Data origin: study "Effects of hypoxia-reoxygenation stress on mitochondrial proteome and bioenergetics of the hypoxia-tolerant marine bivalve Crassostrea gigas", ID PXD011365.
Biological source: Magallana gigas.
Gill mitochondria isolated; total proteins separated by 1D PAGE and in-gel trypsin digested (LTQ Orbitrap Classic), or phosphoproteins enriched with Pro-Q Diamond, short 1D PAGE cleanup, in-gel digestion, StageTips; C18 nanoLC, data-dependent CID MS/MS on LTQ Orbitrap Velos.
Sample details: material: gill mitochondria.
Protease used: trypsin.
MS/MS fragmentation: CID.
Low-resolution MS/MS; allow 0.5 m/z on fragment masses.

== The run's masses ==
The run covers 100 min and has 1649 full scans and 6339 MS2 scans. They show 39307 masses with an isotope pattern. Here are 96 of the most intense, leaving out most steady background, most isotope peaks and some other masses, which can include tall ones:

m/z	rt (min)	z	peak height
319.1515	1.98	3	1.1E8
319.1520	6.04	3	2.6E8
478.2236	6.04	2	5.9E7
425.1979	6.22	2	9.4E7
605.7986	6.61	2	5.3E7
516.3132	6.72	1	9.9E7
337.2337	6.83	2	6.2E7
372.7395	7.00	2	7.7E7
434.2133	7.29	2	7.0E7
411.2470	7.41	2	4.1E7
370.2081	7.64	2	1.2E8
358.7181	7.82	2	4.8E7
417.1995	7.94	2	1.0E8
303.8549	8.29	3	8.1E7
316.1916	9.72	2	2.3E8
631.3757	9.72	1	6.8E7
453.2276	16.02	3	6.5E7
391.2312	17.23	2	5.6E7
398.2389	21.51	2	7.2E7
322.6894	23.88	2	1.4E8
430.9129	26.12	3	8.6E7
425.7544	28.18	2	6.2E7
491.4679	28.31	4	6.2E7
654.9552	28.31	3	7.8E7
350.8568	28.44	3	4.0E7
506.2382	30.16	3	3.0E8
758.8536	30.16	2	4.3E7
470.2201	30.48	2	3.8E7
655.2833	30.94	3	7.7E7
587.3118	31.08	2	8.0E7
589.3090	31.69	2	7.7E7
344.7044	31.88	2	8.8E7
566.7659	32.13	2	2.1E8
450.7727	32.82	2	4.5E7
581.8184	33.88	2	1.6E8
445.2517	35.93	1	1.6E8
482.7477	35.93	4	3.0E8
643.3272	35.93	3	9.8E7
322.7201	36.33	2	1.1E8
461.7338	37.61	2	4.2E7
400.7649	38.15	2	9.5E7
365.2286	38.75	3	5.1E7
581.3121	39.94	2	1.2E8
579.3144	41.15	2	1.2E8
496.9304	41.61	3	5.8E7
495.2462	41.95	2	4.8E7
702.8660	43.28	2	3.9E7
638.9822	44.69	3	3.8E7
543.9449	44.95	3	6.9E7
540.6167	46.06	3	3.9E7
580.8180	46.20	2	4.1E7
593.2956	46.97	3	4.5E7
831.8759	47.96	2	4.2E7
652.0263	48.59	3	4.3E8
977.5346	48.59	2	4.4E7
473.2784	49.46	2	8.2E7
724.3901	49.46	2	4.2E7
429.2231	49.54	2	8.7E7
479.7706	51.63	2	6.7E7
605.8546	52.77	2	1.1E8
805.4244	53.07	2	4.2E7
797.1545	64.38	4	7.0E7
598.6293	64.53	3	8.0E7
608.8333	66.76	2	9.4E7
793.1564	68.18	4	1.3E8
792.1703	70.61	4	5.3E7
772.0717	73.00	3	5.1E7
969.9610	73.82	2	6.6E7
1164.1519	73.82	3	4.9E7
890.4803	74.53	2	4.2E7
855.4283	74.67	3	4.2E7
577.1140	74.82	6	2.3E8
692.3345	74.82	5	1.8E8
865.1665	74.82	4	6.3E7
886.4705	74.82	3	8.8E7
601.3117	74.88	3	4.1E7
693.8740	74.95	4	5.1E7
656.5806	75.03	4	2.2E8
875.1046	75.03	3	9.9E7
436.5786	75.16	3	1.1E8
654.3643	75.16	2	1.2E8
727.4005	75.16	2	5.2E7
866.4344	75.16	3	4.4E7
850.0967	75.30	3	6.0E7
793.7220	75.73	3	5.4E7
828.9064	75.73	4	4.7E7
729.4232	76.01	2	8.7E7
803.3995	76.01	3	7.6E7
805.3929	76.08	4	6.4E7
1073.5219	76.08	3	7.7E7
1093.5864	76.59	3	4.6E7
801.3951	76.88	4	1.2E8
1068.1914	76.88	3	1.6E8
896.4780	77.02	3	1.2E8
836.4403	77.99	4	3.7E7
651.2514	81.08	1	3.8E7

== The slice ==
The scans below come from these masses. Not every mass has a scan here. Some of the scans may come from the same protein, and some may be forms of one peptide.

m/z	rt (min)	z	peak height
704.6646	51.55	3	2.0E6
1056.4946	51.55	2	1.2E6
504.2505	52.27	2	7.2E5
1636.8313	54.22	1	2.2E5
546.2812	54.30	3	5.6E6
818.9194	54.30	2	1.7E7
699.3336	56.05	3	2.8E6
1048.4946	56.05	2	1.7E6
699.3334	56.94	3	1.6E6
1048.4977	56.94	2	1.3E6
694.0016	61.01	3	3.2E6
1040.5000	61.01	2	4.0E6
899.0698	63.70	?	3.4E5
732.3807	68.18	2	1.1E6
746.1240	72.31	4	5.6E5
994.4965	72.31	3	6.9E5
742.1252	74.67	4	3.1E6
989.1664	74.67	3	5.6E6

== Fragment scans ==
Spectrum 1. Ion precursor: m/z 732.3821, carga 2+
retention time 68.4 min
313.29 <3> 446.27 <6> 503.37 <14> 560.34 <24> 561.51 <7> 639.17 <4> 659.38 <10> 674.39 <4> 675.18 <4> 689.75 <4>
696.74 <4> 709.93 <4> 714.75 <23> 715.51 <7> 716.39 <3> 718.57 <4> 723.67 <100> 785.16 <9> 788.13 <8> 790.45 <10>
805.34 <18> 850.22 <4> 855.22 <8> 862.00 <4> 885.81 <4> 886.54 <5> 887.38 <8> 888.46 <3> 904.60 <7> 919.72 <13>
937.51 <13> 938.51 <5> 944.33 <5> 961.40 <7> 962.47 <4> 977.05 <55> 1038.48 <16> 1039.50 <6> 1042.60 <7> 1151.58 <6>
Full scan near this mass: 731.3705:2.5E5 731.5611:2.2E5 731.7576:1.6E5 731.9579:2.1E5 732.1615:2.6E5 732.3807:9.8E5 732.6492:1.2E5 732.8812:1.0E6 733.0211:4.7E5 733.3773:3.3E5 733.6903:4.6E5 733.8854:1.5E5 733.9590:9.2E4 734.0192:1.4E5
Annotation: 446.27: y4; 503.37: y5; 560.34: y6; 659.38: y7; 790.45: y8; 937.51: y9; 1038.48: y10; 1151.58: y11; 313.29: b3; 674.39: b6; 805.34: b7; 904.60: b8; 886.54: b8-H2O; 723.67: prec-H2O²⁺; 561.51: y6 isotope; 938.51: y9 isotope; 1039.50: y10 isotope
Hits: {"QALLTFMVGGPDSK": "99%"}

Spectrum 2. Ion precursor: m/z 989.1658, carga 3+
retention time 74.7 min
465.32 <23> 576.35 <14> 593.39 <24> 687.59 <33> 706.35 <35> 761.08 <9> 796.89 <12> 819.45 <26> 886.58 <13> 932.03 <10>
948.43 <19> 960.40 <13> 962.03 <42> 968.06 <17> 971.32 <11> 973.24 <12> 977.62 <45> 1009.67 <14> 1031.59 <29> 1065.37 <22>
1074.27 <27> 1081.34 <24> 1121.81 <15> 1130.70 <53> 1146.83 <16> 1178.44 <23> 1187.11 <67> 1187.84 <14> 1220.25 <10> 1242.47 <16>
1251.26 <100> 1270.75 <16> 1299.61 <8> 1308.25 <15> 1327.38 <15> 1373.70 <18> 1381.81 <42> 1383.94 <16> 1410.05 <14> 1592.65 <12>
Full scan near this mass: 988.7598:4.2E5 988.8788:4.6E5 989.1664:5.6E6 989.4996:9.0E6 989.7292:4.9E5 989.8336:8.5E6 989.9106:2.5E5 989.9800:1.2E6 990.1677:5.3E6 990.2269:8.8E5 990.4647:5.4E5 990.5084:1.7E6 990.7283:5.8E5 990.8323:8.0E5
Annotation: 465.32: y4; 593.39: y5; 706.35: y6; 819.45: y7; 948.43: y8; 1373.70: y12; 687.59: y12²⁺; 761.08: y13²⁺; 1031.59: y19²⁺; 1081.34: y20²⁺; 1146.83: y21²⁺; 1220.25: y22²⁺; 1270.75: y23²⁺; 1327.38: y24²⁺; 1383.94: y25²⁺; 796.89: b15²⁺; 1009.67: b19²⁺; 1074.27: b20²⁺; 1130.70: b21²⁺; 1187.11: b22²⁺; 1251.26: b23²⁺; 1308.25: b24²⁺; 1381.81: b25²⁺; 576.35: y5-NH3; 886.58: b8-H2O; 1121.81: b21-H2O²⁺
Hits: {"QALLTFMVGGPDSKFPEAQEILQNM(ox)GK": "99%"}

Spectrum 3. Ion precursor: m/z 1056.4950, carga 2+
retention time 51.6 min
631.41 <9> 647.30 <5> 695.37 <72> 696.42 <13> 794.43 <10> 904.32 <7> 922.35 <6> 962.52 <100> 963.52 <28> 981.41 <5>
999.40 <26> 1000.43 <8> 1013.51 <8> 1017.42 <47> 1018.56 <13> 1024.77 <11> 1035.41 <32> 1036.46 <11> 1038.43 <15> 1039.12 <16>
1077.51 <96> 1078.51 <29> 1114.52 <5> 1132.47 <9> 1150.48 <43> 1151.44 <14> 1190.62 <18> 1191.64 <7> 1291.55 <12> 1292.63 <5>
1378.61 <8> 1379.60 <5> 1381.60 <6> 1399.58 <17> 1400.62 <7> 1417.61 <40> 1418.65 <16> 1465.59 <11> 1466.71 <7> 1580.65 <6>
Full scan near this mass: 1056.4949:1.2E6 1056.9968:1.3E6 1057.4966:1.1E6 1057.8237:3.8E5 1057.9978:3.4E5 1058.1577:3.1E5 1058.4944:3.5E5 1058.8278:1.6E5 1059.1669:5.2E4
Annotation: 695.37: y6; 794.43: y7; 962.52: y9; 1077.51: y10; 1190.62: y11; 1291.55: y12; 1378.61: y13; 1465.59: y14; 1580.65: y15; 647.30: b6; 922.35: b9; 1035.41: b10; 1150.48: b11; 1417.61: b14; 904.32: b9-H2O; 1017.42: b10-H2O; 1132.47: b11-H2O; 1399.58: b14-H2O; 696.42: y6 isotope; 963.52: y9 isotope; 1018.56: b10-H2O isotope; 1036.46: b10 isotope; 1078.51: y10 isotope; 1151.44: b11 isotope; 1191.64: y11 isotope; 1292.63: y12 isotope; 1379.60: y13 isotope; 1400.62: b14-H2O isotope; 1418.65: b14 isotope; 1466.71: y14 isotope
Hits: {"GTIM(ox)LDSSTIDPAVSQDM(ox)AK": "90%"}

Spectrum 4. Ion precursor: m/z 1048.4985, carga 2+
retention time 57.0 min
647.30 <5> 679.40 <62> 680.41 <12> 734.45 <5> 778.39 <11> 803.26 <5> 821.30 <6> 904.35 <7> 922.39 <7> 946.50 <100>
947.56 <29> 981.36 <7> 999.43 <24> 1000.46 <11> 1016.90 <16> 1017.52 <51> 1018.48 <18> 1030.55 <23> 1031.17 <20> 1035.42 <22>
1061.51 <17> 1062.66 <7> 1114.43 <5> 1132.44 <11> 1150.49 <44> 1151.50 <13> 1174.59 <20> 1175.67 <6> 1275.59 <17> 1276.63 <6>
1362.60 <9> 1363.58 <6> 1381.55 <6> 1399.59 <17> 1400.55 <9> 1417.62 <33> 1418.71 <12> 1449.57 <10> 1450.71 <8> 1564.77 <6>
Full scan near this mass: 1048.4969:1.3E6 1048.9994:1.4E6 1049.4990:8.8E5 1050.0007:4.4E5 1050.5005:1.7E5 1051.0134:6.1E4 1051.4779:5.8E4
Against scan 3, this peptide measures about 15.99 Da lighter. Recurring here: scan 3's b6, b9, b10, b11 and b14. Shifted by that mass: scan 3's y6 to 679.40, y7 to 778.39, y9 to 946.50, y10 to 1061.51, y11 to 1174.59.
Annotation: 679.40: y6; 778.39: y7; 946.50: y9; 1061.51: y10; 1174.59: y11; 1275.59: y12; 1362.60: y13; 1449.57: y14; 1564.77: y15; 647.30: b6; 734.45: b7; 821.30: b8; 922.39: b9; 1035.42: b10; 1150.49: b11; 1417.62: b14; 803.26: b8-H2O; 904.35: b9-H2O; 1017.52: b10-H2O; 1132.44: b11-H2O; 1399.59: b14-H2O; 680.41: y6 isotope; 947.56: y9 isotope; 1018.48: b10-H2O isotope; 1062.66: y10 isotope; 1151.50: b11 isotope; 1175.67: y11 isotope; 1276.63: y12 isotope; 1363.58: y13 isotope; 1400.55: b14-H2O isotope; 1418.71: b14 isotope; 1450.71: y14 isotope
Hits: {"GTIM(ox)LDSSTIDPAVSQDMAK": "90%"}

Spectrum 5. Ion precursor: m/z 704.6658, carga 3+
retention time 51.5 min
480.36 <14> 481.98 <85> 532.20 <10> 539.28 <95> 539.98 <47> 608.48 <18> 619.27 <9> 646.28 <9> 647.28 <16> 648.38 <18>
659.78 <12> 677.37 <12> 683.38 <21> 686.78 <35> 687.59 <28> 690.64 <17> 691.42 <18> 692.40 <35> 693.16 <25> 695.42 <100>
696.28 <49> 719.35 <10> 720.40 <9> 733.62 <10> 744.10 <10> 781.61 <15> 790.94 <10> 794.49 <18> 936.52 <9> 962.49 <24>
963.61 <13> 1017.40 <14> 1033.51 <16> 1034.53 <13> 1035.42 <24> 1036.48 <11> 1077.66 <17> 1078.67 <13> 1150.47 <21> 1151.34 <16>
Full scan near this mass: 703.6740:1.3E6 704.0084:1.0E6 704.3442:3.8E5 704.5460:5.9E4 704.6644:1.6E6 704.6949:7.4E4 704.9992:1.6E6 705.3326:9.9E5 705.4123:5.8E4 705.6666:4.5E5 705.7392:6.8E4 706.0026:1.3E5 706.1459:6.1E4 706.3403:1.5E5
Same neutral mass as scan 3, at another charge and at about the same time. The peaks in common include scan 3's b6, b10, b11, y6, y7, y9 and y10.
Annotation: 480.36: y4; 608.48: y5; 695.42: y6; 794.49: y7; 962.49: y9; 481.98: y9²⁺; 1077.66: y10; 539.28: y10²⁺; 646.28: y12²⁺; 733.62: y14²⁺; 790.94: y15²⁺; 532.20: b5; 647.28: b6; 1035.42: b10; 1150.47: b11; 659.78: b13²⁺; 677.37: y6-H2O; 744.10: b15-H2O²⁺; 696.28: y6 isotope; 963.61: y9 isotope; 1036.48: b10 isotope; 1078.67: y10 isotope; 1151.34: b11 isotope
Hits: {"GTIM(ox)LDSSTIDPAVSQDM(ox)AK": "90%"}

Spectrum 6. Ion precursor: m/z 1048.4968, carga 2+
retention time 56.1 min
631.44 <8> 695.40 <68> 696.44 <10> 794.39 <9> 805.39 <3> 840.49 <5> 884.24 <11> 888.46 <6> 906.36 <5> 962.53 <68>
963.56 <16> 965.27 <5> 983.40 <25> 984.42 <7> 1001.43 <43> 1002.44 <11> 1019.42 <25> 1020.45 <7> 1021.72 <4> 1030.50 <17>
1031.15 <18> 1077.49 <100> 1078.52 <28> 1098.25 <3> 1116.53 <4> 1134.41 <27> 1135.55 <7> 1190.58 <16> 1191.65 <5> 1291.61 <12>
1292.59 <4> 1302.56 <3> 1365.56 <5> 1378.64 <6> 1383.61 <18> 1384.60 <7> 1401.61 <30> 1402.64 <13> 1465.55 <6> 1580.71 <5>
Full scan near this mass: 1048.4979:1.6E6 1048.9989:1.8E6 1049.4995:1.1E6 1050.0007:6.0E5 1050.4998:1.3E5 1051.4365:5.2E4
Against scan 3, the neutral mass is about 16.00 Da lighter. The peaks in common include scan 3's y7, y9, y10, y11, y12, y13, y14 and y15. Shifted by that mass: scan 3's b6 to 631.44, b9 to 906.36, b10 to 1019.42, b11 to 1134.41, b14 to 1401.61.
Annotation: 695.40: y6; 794.39: y7; 962.53: y9; 1077.49: y10; 1190.58: y11; 1291.61: y12; 1378.64: y13; 1465.55: y14; 1580.71: y15; 631.44: b6; 805.39: b8; 906.36: b9; 1019.42: b10; 1134.41: b11; 1302.56: b13; 1401.61: b14; 888.46: b9-H2O; 1001.43: b10-H2O; 1116.53: b11-H2O; 1383.61: b14-H2O; 696.44: y6 isotope; 963.56: y9 isotope; 1002.44: b10-H2O isotope; 1020.45: b10 isotope; 1078.52: y10 isotope; 1135.55: b11 isotope; 1191.65: y11 isotope; 1292.59: y12 isotope; 1384.60: b14-H2O isotope; 1402.64: b14 isotope
Hits: {"GTIMLDSSTIDPAVSQDM(ox)AK": "99%"}

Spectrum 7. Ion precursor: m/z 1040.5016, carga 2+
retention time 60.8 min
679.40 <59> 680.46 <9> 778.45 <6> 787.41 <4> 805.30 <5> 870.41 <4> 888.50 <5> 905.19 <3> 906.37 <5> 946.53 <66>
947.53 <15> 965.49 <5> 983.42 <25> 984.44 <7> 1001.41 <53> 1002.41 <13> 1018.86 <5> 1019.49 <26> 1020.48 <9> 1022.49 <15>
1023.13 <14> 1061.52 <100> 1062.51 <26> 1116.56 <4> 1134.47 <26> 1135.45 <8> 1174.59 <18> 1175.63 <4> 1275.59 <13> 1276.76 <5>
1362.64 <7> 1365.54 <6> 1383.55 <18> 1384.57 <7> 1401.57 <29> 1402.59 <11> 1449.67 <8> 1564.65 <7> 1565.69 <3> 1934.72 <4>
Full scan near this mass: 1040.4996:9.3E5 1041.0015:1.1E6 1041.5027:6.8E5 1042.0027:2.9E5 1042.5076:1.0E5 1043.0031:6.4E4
Relative to scan 6, the neutral mass is about 15.99 Da lighter. The peaks in common include scan 6's b8, b9, b10, b11 and b14. Shifted by that mass: scan 6's y6 to 679.40, y7 to 778.45, y9 to 946.53, y10 to 1061.52, y11 to 1174.59.
Annotation: 679.40: y6; 778.45: y7; 946.53: y9; 1061.52: y10; 1174.59: y11; 1275.59: y12; 1362.64: y13; 1449.67: y14; 1564.65: y15; 905.19: y17²⁺; 805.30: b8; 906.37: b9; 1019.49: b10; 1134.47: b11; 1401.57: b14; 787.41: b8-H2O; 888.50: b9-H2O; 1001.41: b10-H2O; 1116.56: b11-H2O; 1383.55: b14-H2O; 680.46: y6 isotope; 947.53: y9 isotope; 1002.41: b10-H2O isotope; 1020.48: b10 isotope; 1062.51: y10 isotope; 1135.45: b11 isotope; 1175.63: y11 isotope; 1276.76: y12 isotope; 1384.57: b14-H2O isotope; 1402.59: b14 isotope; 1565.69: y15 isotope
Hits: {"GTIMLDSSTIDPAVSQDMAK": "99%"}

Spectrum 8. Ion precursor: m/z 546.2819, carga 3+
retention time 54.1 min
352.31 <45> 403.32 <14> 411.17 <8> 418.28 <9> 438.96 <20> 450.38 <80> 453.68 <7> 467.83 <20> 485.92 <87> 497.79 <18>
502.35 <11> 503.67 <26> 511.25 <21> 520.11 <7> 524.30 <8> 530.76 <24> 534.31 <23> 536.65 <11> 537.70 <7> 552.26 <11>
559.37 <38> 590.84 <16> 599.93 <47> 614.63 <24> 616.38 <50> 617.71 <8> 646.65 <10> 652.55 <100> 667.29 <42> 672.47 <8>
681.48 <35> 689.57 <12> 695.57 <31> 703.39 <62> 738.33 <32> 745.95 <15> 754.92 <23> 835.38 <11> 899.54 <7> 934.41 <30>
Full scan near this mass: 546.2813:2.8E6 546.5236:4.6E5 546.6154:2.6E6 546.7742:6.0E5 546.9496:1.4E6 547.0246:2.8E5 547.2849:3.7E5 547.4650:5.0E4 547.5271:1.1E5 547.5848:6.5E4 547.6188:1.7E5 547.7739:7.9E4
Annotation: 403.32: y4; 502.35: y5; 559.37: y6; 616.38: y7; 703.39: y8; 352.31: y8²⁺; 899.54: y10; 450.38: y10²⁺; 485.92: y11²⁺; 599.93: y13²⁺; 681.48: y14²⁺; 754.92: y15²⁺; 552.26: b5; 667.29: b6; 738.33: b7; 835.38: b8; 418.28: b8²⁺; 934.41: b9; 467.83: b9²⁺; 511.25: b10²⁺; 617.71: b13²⁺; 590.84: y13-H2O²⁺; 672.47: y14-H2O²⁺; 530.76: b11-H2O²⁺; 411.17: a4; 524.30: a5; 534.31: b5-H2O or y12-H2O²⁺; 745.95: b16²⁺ or y15-H2O²⁺
Hits: {"GAFYLDAPVSGGVNAAK": "99%"}

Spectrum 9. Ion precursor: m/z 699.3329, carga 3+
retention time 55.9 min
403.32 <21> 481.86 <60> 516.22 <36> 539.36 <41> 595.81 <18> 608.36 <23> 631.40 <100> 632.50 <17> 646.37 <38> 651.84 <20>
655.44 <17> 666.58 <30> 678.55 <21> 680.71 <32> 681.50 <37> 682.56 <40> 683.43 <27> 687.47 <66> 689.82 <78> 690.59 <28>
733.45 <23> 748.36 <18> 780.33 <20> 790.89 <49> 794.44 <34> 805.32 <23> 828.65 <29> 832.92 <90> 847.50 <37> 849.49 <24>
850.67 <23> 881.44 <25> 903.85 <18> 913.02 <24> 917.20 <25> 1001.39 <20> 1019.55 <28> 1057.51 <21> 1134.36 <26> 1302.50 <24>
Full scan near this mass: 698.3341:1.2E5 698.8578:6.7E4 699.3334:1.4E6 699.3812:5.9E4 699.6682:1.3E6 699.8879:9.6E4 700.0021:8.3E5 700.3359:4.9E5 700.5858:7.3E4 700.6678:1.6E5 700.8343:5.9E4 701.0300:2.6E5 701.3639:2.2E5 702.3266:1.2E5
The same neutral mass as scan 6, at another charge and at about the same time. The peaks in common include that scan's b6, b8, b10, b11, b13 and y7.
Annotation: 608.36: y5; 794.44: y7; 481.86: y9²⁺; 539.36: y10²⁺; 595.81: y11²⁺; 646.37: y12²⁺; 689.82: y13²⁺; 733.45: y14²⁺; 790.89: y15²⁺; 847.50: y16²⁺; 913.02: y17²⁺; 516.22: b5; 631.40: b6; 805.32: b8; 1019.55: b10; 1134.36: b11; 1302.50: b13; 651.84: b13²⁺; 1001.39: b10-H2O; 403.32: b4 or b8²⁺; 632.50: b6 isotope
Hits: {"GTIMLDSSTIDPAVSQDM(ox)AK": "99%"}

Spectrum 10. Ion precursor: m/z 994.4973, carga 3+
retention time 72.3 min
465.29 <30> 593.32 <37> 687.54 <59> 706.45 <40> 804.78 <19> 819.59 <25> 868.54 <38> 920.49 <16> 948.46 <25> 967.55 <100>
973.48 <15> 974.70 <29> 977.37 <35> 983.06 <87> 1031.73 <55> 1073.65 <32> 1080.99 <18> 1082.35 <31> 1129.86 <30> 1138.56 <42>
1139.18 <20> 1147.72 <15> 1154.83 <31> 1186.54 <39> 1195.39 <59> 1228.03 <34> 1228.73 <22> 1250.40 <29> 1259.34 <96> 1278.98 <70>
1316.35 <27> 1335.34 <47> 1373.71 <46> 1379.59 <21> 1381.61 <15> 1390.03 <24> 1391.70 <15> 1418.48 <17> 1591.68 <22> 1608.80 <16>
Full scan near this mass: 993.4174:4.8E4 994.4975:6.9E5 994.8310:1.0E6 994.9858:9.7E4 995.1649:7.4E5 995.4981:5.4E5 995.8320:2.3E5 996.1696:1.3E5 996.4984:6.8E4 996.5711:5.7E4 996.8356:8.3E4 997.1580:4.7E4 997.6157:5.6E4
Against scan 2, this peptide measures about 15.99 Da heavier. Recurring here: that scan's y5, y6, y7, y8, y12, y12²⁺, y19²⁺ and y20²⁺. Moved by the same mass, divided by the ion's charge: that scan's b15²⁺ to 804.78, b20²⁺ to 1082.35, b21²⁺ to 1138.56, b22²⁺ to 1195.39, b23²⁺ to 1259.34.
Annotation: 465.29: y4; 593.32: y5; 706.45: y6; 819.59: y7; 948.46: y8; 1147.72: y10; 1373.71: y12; 687.54: y12²⁺; 868.54: y15²⁺; 974.70: y17²⁺; 1031.73: y19²⁺; 1080.99: y20²⁺; 1154.83: y21²⁺; 1228.03: y22²⁺; 1278.98: y23²⁺; 1335.34: y24²⁺; 1391.70: y25²⁺; 920.49: b8; 1608.80: b15; 804.78: b15²⁺; 1082.35: b20²⁺; 1138.56: b21²⁺; 1195.39: b22²⁺; 1259.34: b23²⁺; 1316.35: b24²⁺; 1390.03: b25²⁺; 1129.86: b21-H2O²⁺; 1250.40: b23-H2O²⁺; 1418.48: b26²⁺ or y26-H2O²⁺
Hits: {"QALLTFM(ox)VGGPDSKFPEAQEILQNM(ox)GK": "99%"}

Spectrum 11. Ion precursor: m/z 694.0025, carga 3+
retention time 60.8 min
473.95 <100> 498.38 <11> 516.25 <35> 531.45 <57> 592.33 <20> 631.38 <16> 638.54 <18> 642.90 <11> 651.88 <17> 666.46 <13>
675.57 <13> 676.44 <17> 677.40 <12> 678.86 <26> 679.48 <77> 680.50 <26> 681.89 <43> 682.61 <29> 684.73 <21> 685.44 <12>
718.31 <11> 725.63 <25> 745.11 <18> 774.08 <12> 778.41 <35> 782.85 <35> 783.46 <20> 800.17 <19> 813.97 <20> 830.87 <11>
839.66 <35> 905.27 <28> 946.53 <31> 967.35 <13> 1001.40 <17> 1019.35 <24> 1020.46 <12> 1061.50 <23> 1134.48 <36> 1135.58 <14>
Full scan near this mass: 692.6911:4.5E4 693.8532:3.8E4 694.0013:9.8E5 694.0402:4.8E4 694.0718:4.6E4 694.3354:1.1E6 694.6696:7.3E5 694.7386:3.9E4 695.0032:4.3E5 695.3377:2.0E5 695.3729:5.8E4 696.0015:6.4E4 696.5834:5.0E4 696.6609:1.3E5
Same neutral mass as scan 7, in a different charge state and at about the same time. Shared peaks include scan 7's b10, b11, y6, y7, y9, y10 and y17²⁺.
Annotation: 592.33: y5; 679.48: y6; 778.41: y7; 946.53: y9; 473.95: y9²⁺; 1061.50: y10; 531.45: y10²⁺; 638.54: y12²⁺; 681.89: y13²⁺; 725.63: y14²⁺; 782.85: y15²⁺; 839.66: y16²⁺; 905.27: y17²⁺; 516.25: b5; 631.38: b6; 718.31: b7; 1019.35: b10; 1134.48: b11; 651.88: b13²⁺; 745.11: b15²⁺; 967.35: b19²⁺; 498.38: b5-H2O; 642.90: b13-H2O²⁺; 680.50: y6 isotope; 1020.46: b10 isotope; 1135.58: b11 isotope
Hits: {"GTIMLDSSTIDPAVSQDMAK": "99%"}

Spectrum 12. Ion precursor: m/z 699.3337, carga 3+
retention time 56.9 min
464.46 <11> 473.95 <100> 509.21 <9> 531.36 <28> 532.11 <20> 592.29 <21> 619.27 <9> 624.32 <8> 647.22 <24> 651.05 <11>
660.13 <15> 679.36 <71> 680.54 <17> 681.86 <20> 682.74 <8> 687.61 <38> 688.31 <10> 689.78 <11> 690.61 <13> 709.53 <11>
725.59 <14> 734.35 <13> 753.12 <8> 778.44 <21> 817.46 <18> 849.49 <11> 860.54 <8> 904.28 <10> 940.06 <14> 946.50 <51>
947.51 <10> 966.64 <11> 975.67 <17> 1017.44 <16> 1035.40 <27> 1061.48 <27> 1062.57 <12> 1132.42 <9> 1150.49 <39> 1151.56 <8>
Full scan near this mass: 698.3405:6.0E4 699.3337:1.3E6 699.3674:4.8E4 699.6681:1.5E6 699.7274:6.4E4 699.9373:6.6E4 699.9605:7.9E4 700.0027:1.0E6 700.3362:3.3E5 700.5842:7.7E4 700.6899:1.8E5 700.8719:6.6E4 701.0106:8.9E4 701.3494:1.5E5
Same neutral mass as scan 4, at another charge and at about the same time. The peaks in common include scan 4's b6, b7, b10, b11, y6, y7, y9 and y10.
Annotation: 592.29: y5; 679.36: y6; 778.44: y7; 849.49: y8; 946.50: y9; 473.95: y9²⁺; 1061.48: y10; 531.36: y10²⁺; 681.86: y13²⁺; 725.59: y14²⁺; 647.22: b6; 734.35: b7; 1035.40: b10; 1150.49: b11; 624.32: b12²⁺; 660.13: b13²⁺; 709.53: b14²⁺; 753.12: b15²⁺; 940.06: b18²⁺; 975.67: b19²⁺; 509.21: b10-H2O²⁺; 651.05: b13-H2O²⁺; 966.64: b19-H2O²⁺; 619.27: a6; 680.54: y6 isotope; 947.51: y9 isotope; 1062.57: y10 isotope; 1151.56: b11 isotope
Hits: {"GTIM(ox)LDSSTIDPAVSQDMAK": "99%"}

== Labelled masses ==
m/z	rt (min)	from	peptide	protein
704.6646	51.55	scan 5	GTIM(ox)LDSSTIDPAVSQDM(ox)AK	3-hydroxyisobutyrate dehydrogenase (A0A8W8NEE1)
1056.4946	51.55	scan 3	GTIM(ox)LDSSTIDPAVSQDM(ox)AK	3-hydroxyisobutyrate dehydrogenase (A0A8W8NEE1)
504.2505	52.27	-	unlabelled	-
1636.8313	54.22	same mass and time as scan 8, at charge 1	GAFYLDAPVSGGVNAAK	3-hydroxyisobutyrate dehydrogenase (A0A8W8NEE1)
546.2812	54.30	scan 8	GAFYLDAPVSGGVNAAK	3-hydroxyisobutyrate dehydrogenase (A0A8W8NEE1)
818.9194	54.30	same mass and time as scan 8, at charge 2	GAFYLDAPVSGGVNAAK	3-hydroxyisobutyrate dehydrogenase (A0A8W8NEE1)
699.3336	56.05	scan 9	GTIMLDSSTIDPAVSQDM(ox)AK	3-hydroxyisobutyrate dehydrogenase (A0A8W8NEE1)
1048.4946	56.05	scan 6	GTIMLDSSTIDPAVSQDM(ox)AK	3-hydroxyisobutyrate dehydrogenase (A0A8W8NEE1)
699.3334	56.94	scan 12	GTIM(ox)LDSSTIDPAVSQDMAK	3-hydroxyisobutyrate dehydrogenase (A0A8W8NEE1)
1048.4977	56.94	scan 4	GTIM(ox)LDSSTIDPAVSQDMAK	3-hydroxyisobutyrate dehydrogenase (A0A8W8NEE1)
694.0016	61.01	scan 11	GTIMLDSSTIDPAVSQDMAK	3-hydroxyisobutyrate dehydrogenase (A0A8W8NEE1)
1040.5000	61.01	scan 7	GTIMLDSSTIDPAVSQDMAK	3-hydroxyisobutyrate dehydrogenase (A0A8W8NEE1)
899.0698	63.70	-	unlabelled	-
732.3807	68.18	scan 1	QALLTFMVGGPDSK	3-hydroxyisobutyrate dehydrogenase (A0A8W8NEE1)
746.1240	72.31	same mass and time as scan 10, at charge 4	QALLTFM(ox)VGGPDSKFPEAQEILQNM(ox)GK	3-hydroxyisobutyrate dehydrogenase (A0A8W8NEE1)
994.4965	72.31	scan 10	QALLTFM(ox)VGGPDSKFPEAQEILQNM(ox)GK	3-hydroxyisobutyrate dehydrogenase (A0A8W8NEE1)
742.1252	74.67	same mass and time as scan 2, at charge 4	QALLTFMVGGPDSKFPEAQEILQNM(ox)GK	3-hydroxyisobutyrate dehydrogenase (A0A8W8NEE1)
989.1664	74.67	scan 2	QALLTFMVGGPDSKFPEAQEILQNM(ox)GK	3-hydroxyisobutyrate dehydrogenase (A0A8W8NEE1)

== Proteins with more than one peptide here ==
- Scans 1, 2, 3, 4, 5, 6, 7, 8, 9, 10, 11 and 12: 4 peptides of 3-hydroxyisobutyrate dehydrogenase (A0A8W8NEE1, Magallana gigas). These scans cover residues 129-148 and 154-197 of its 351 residues.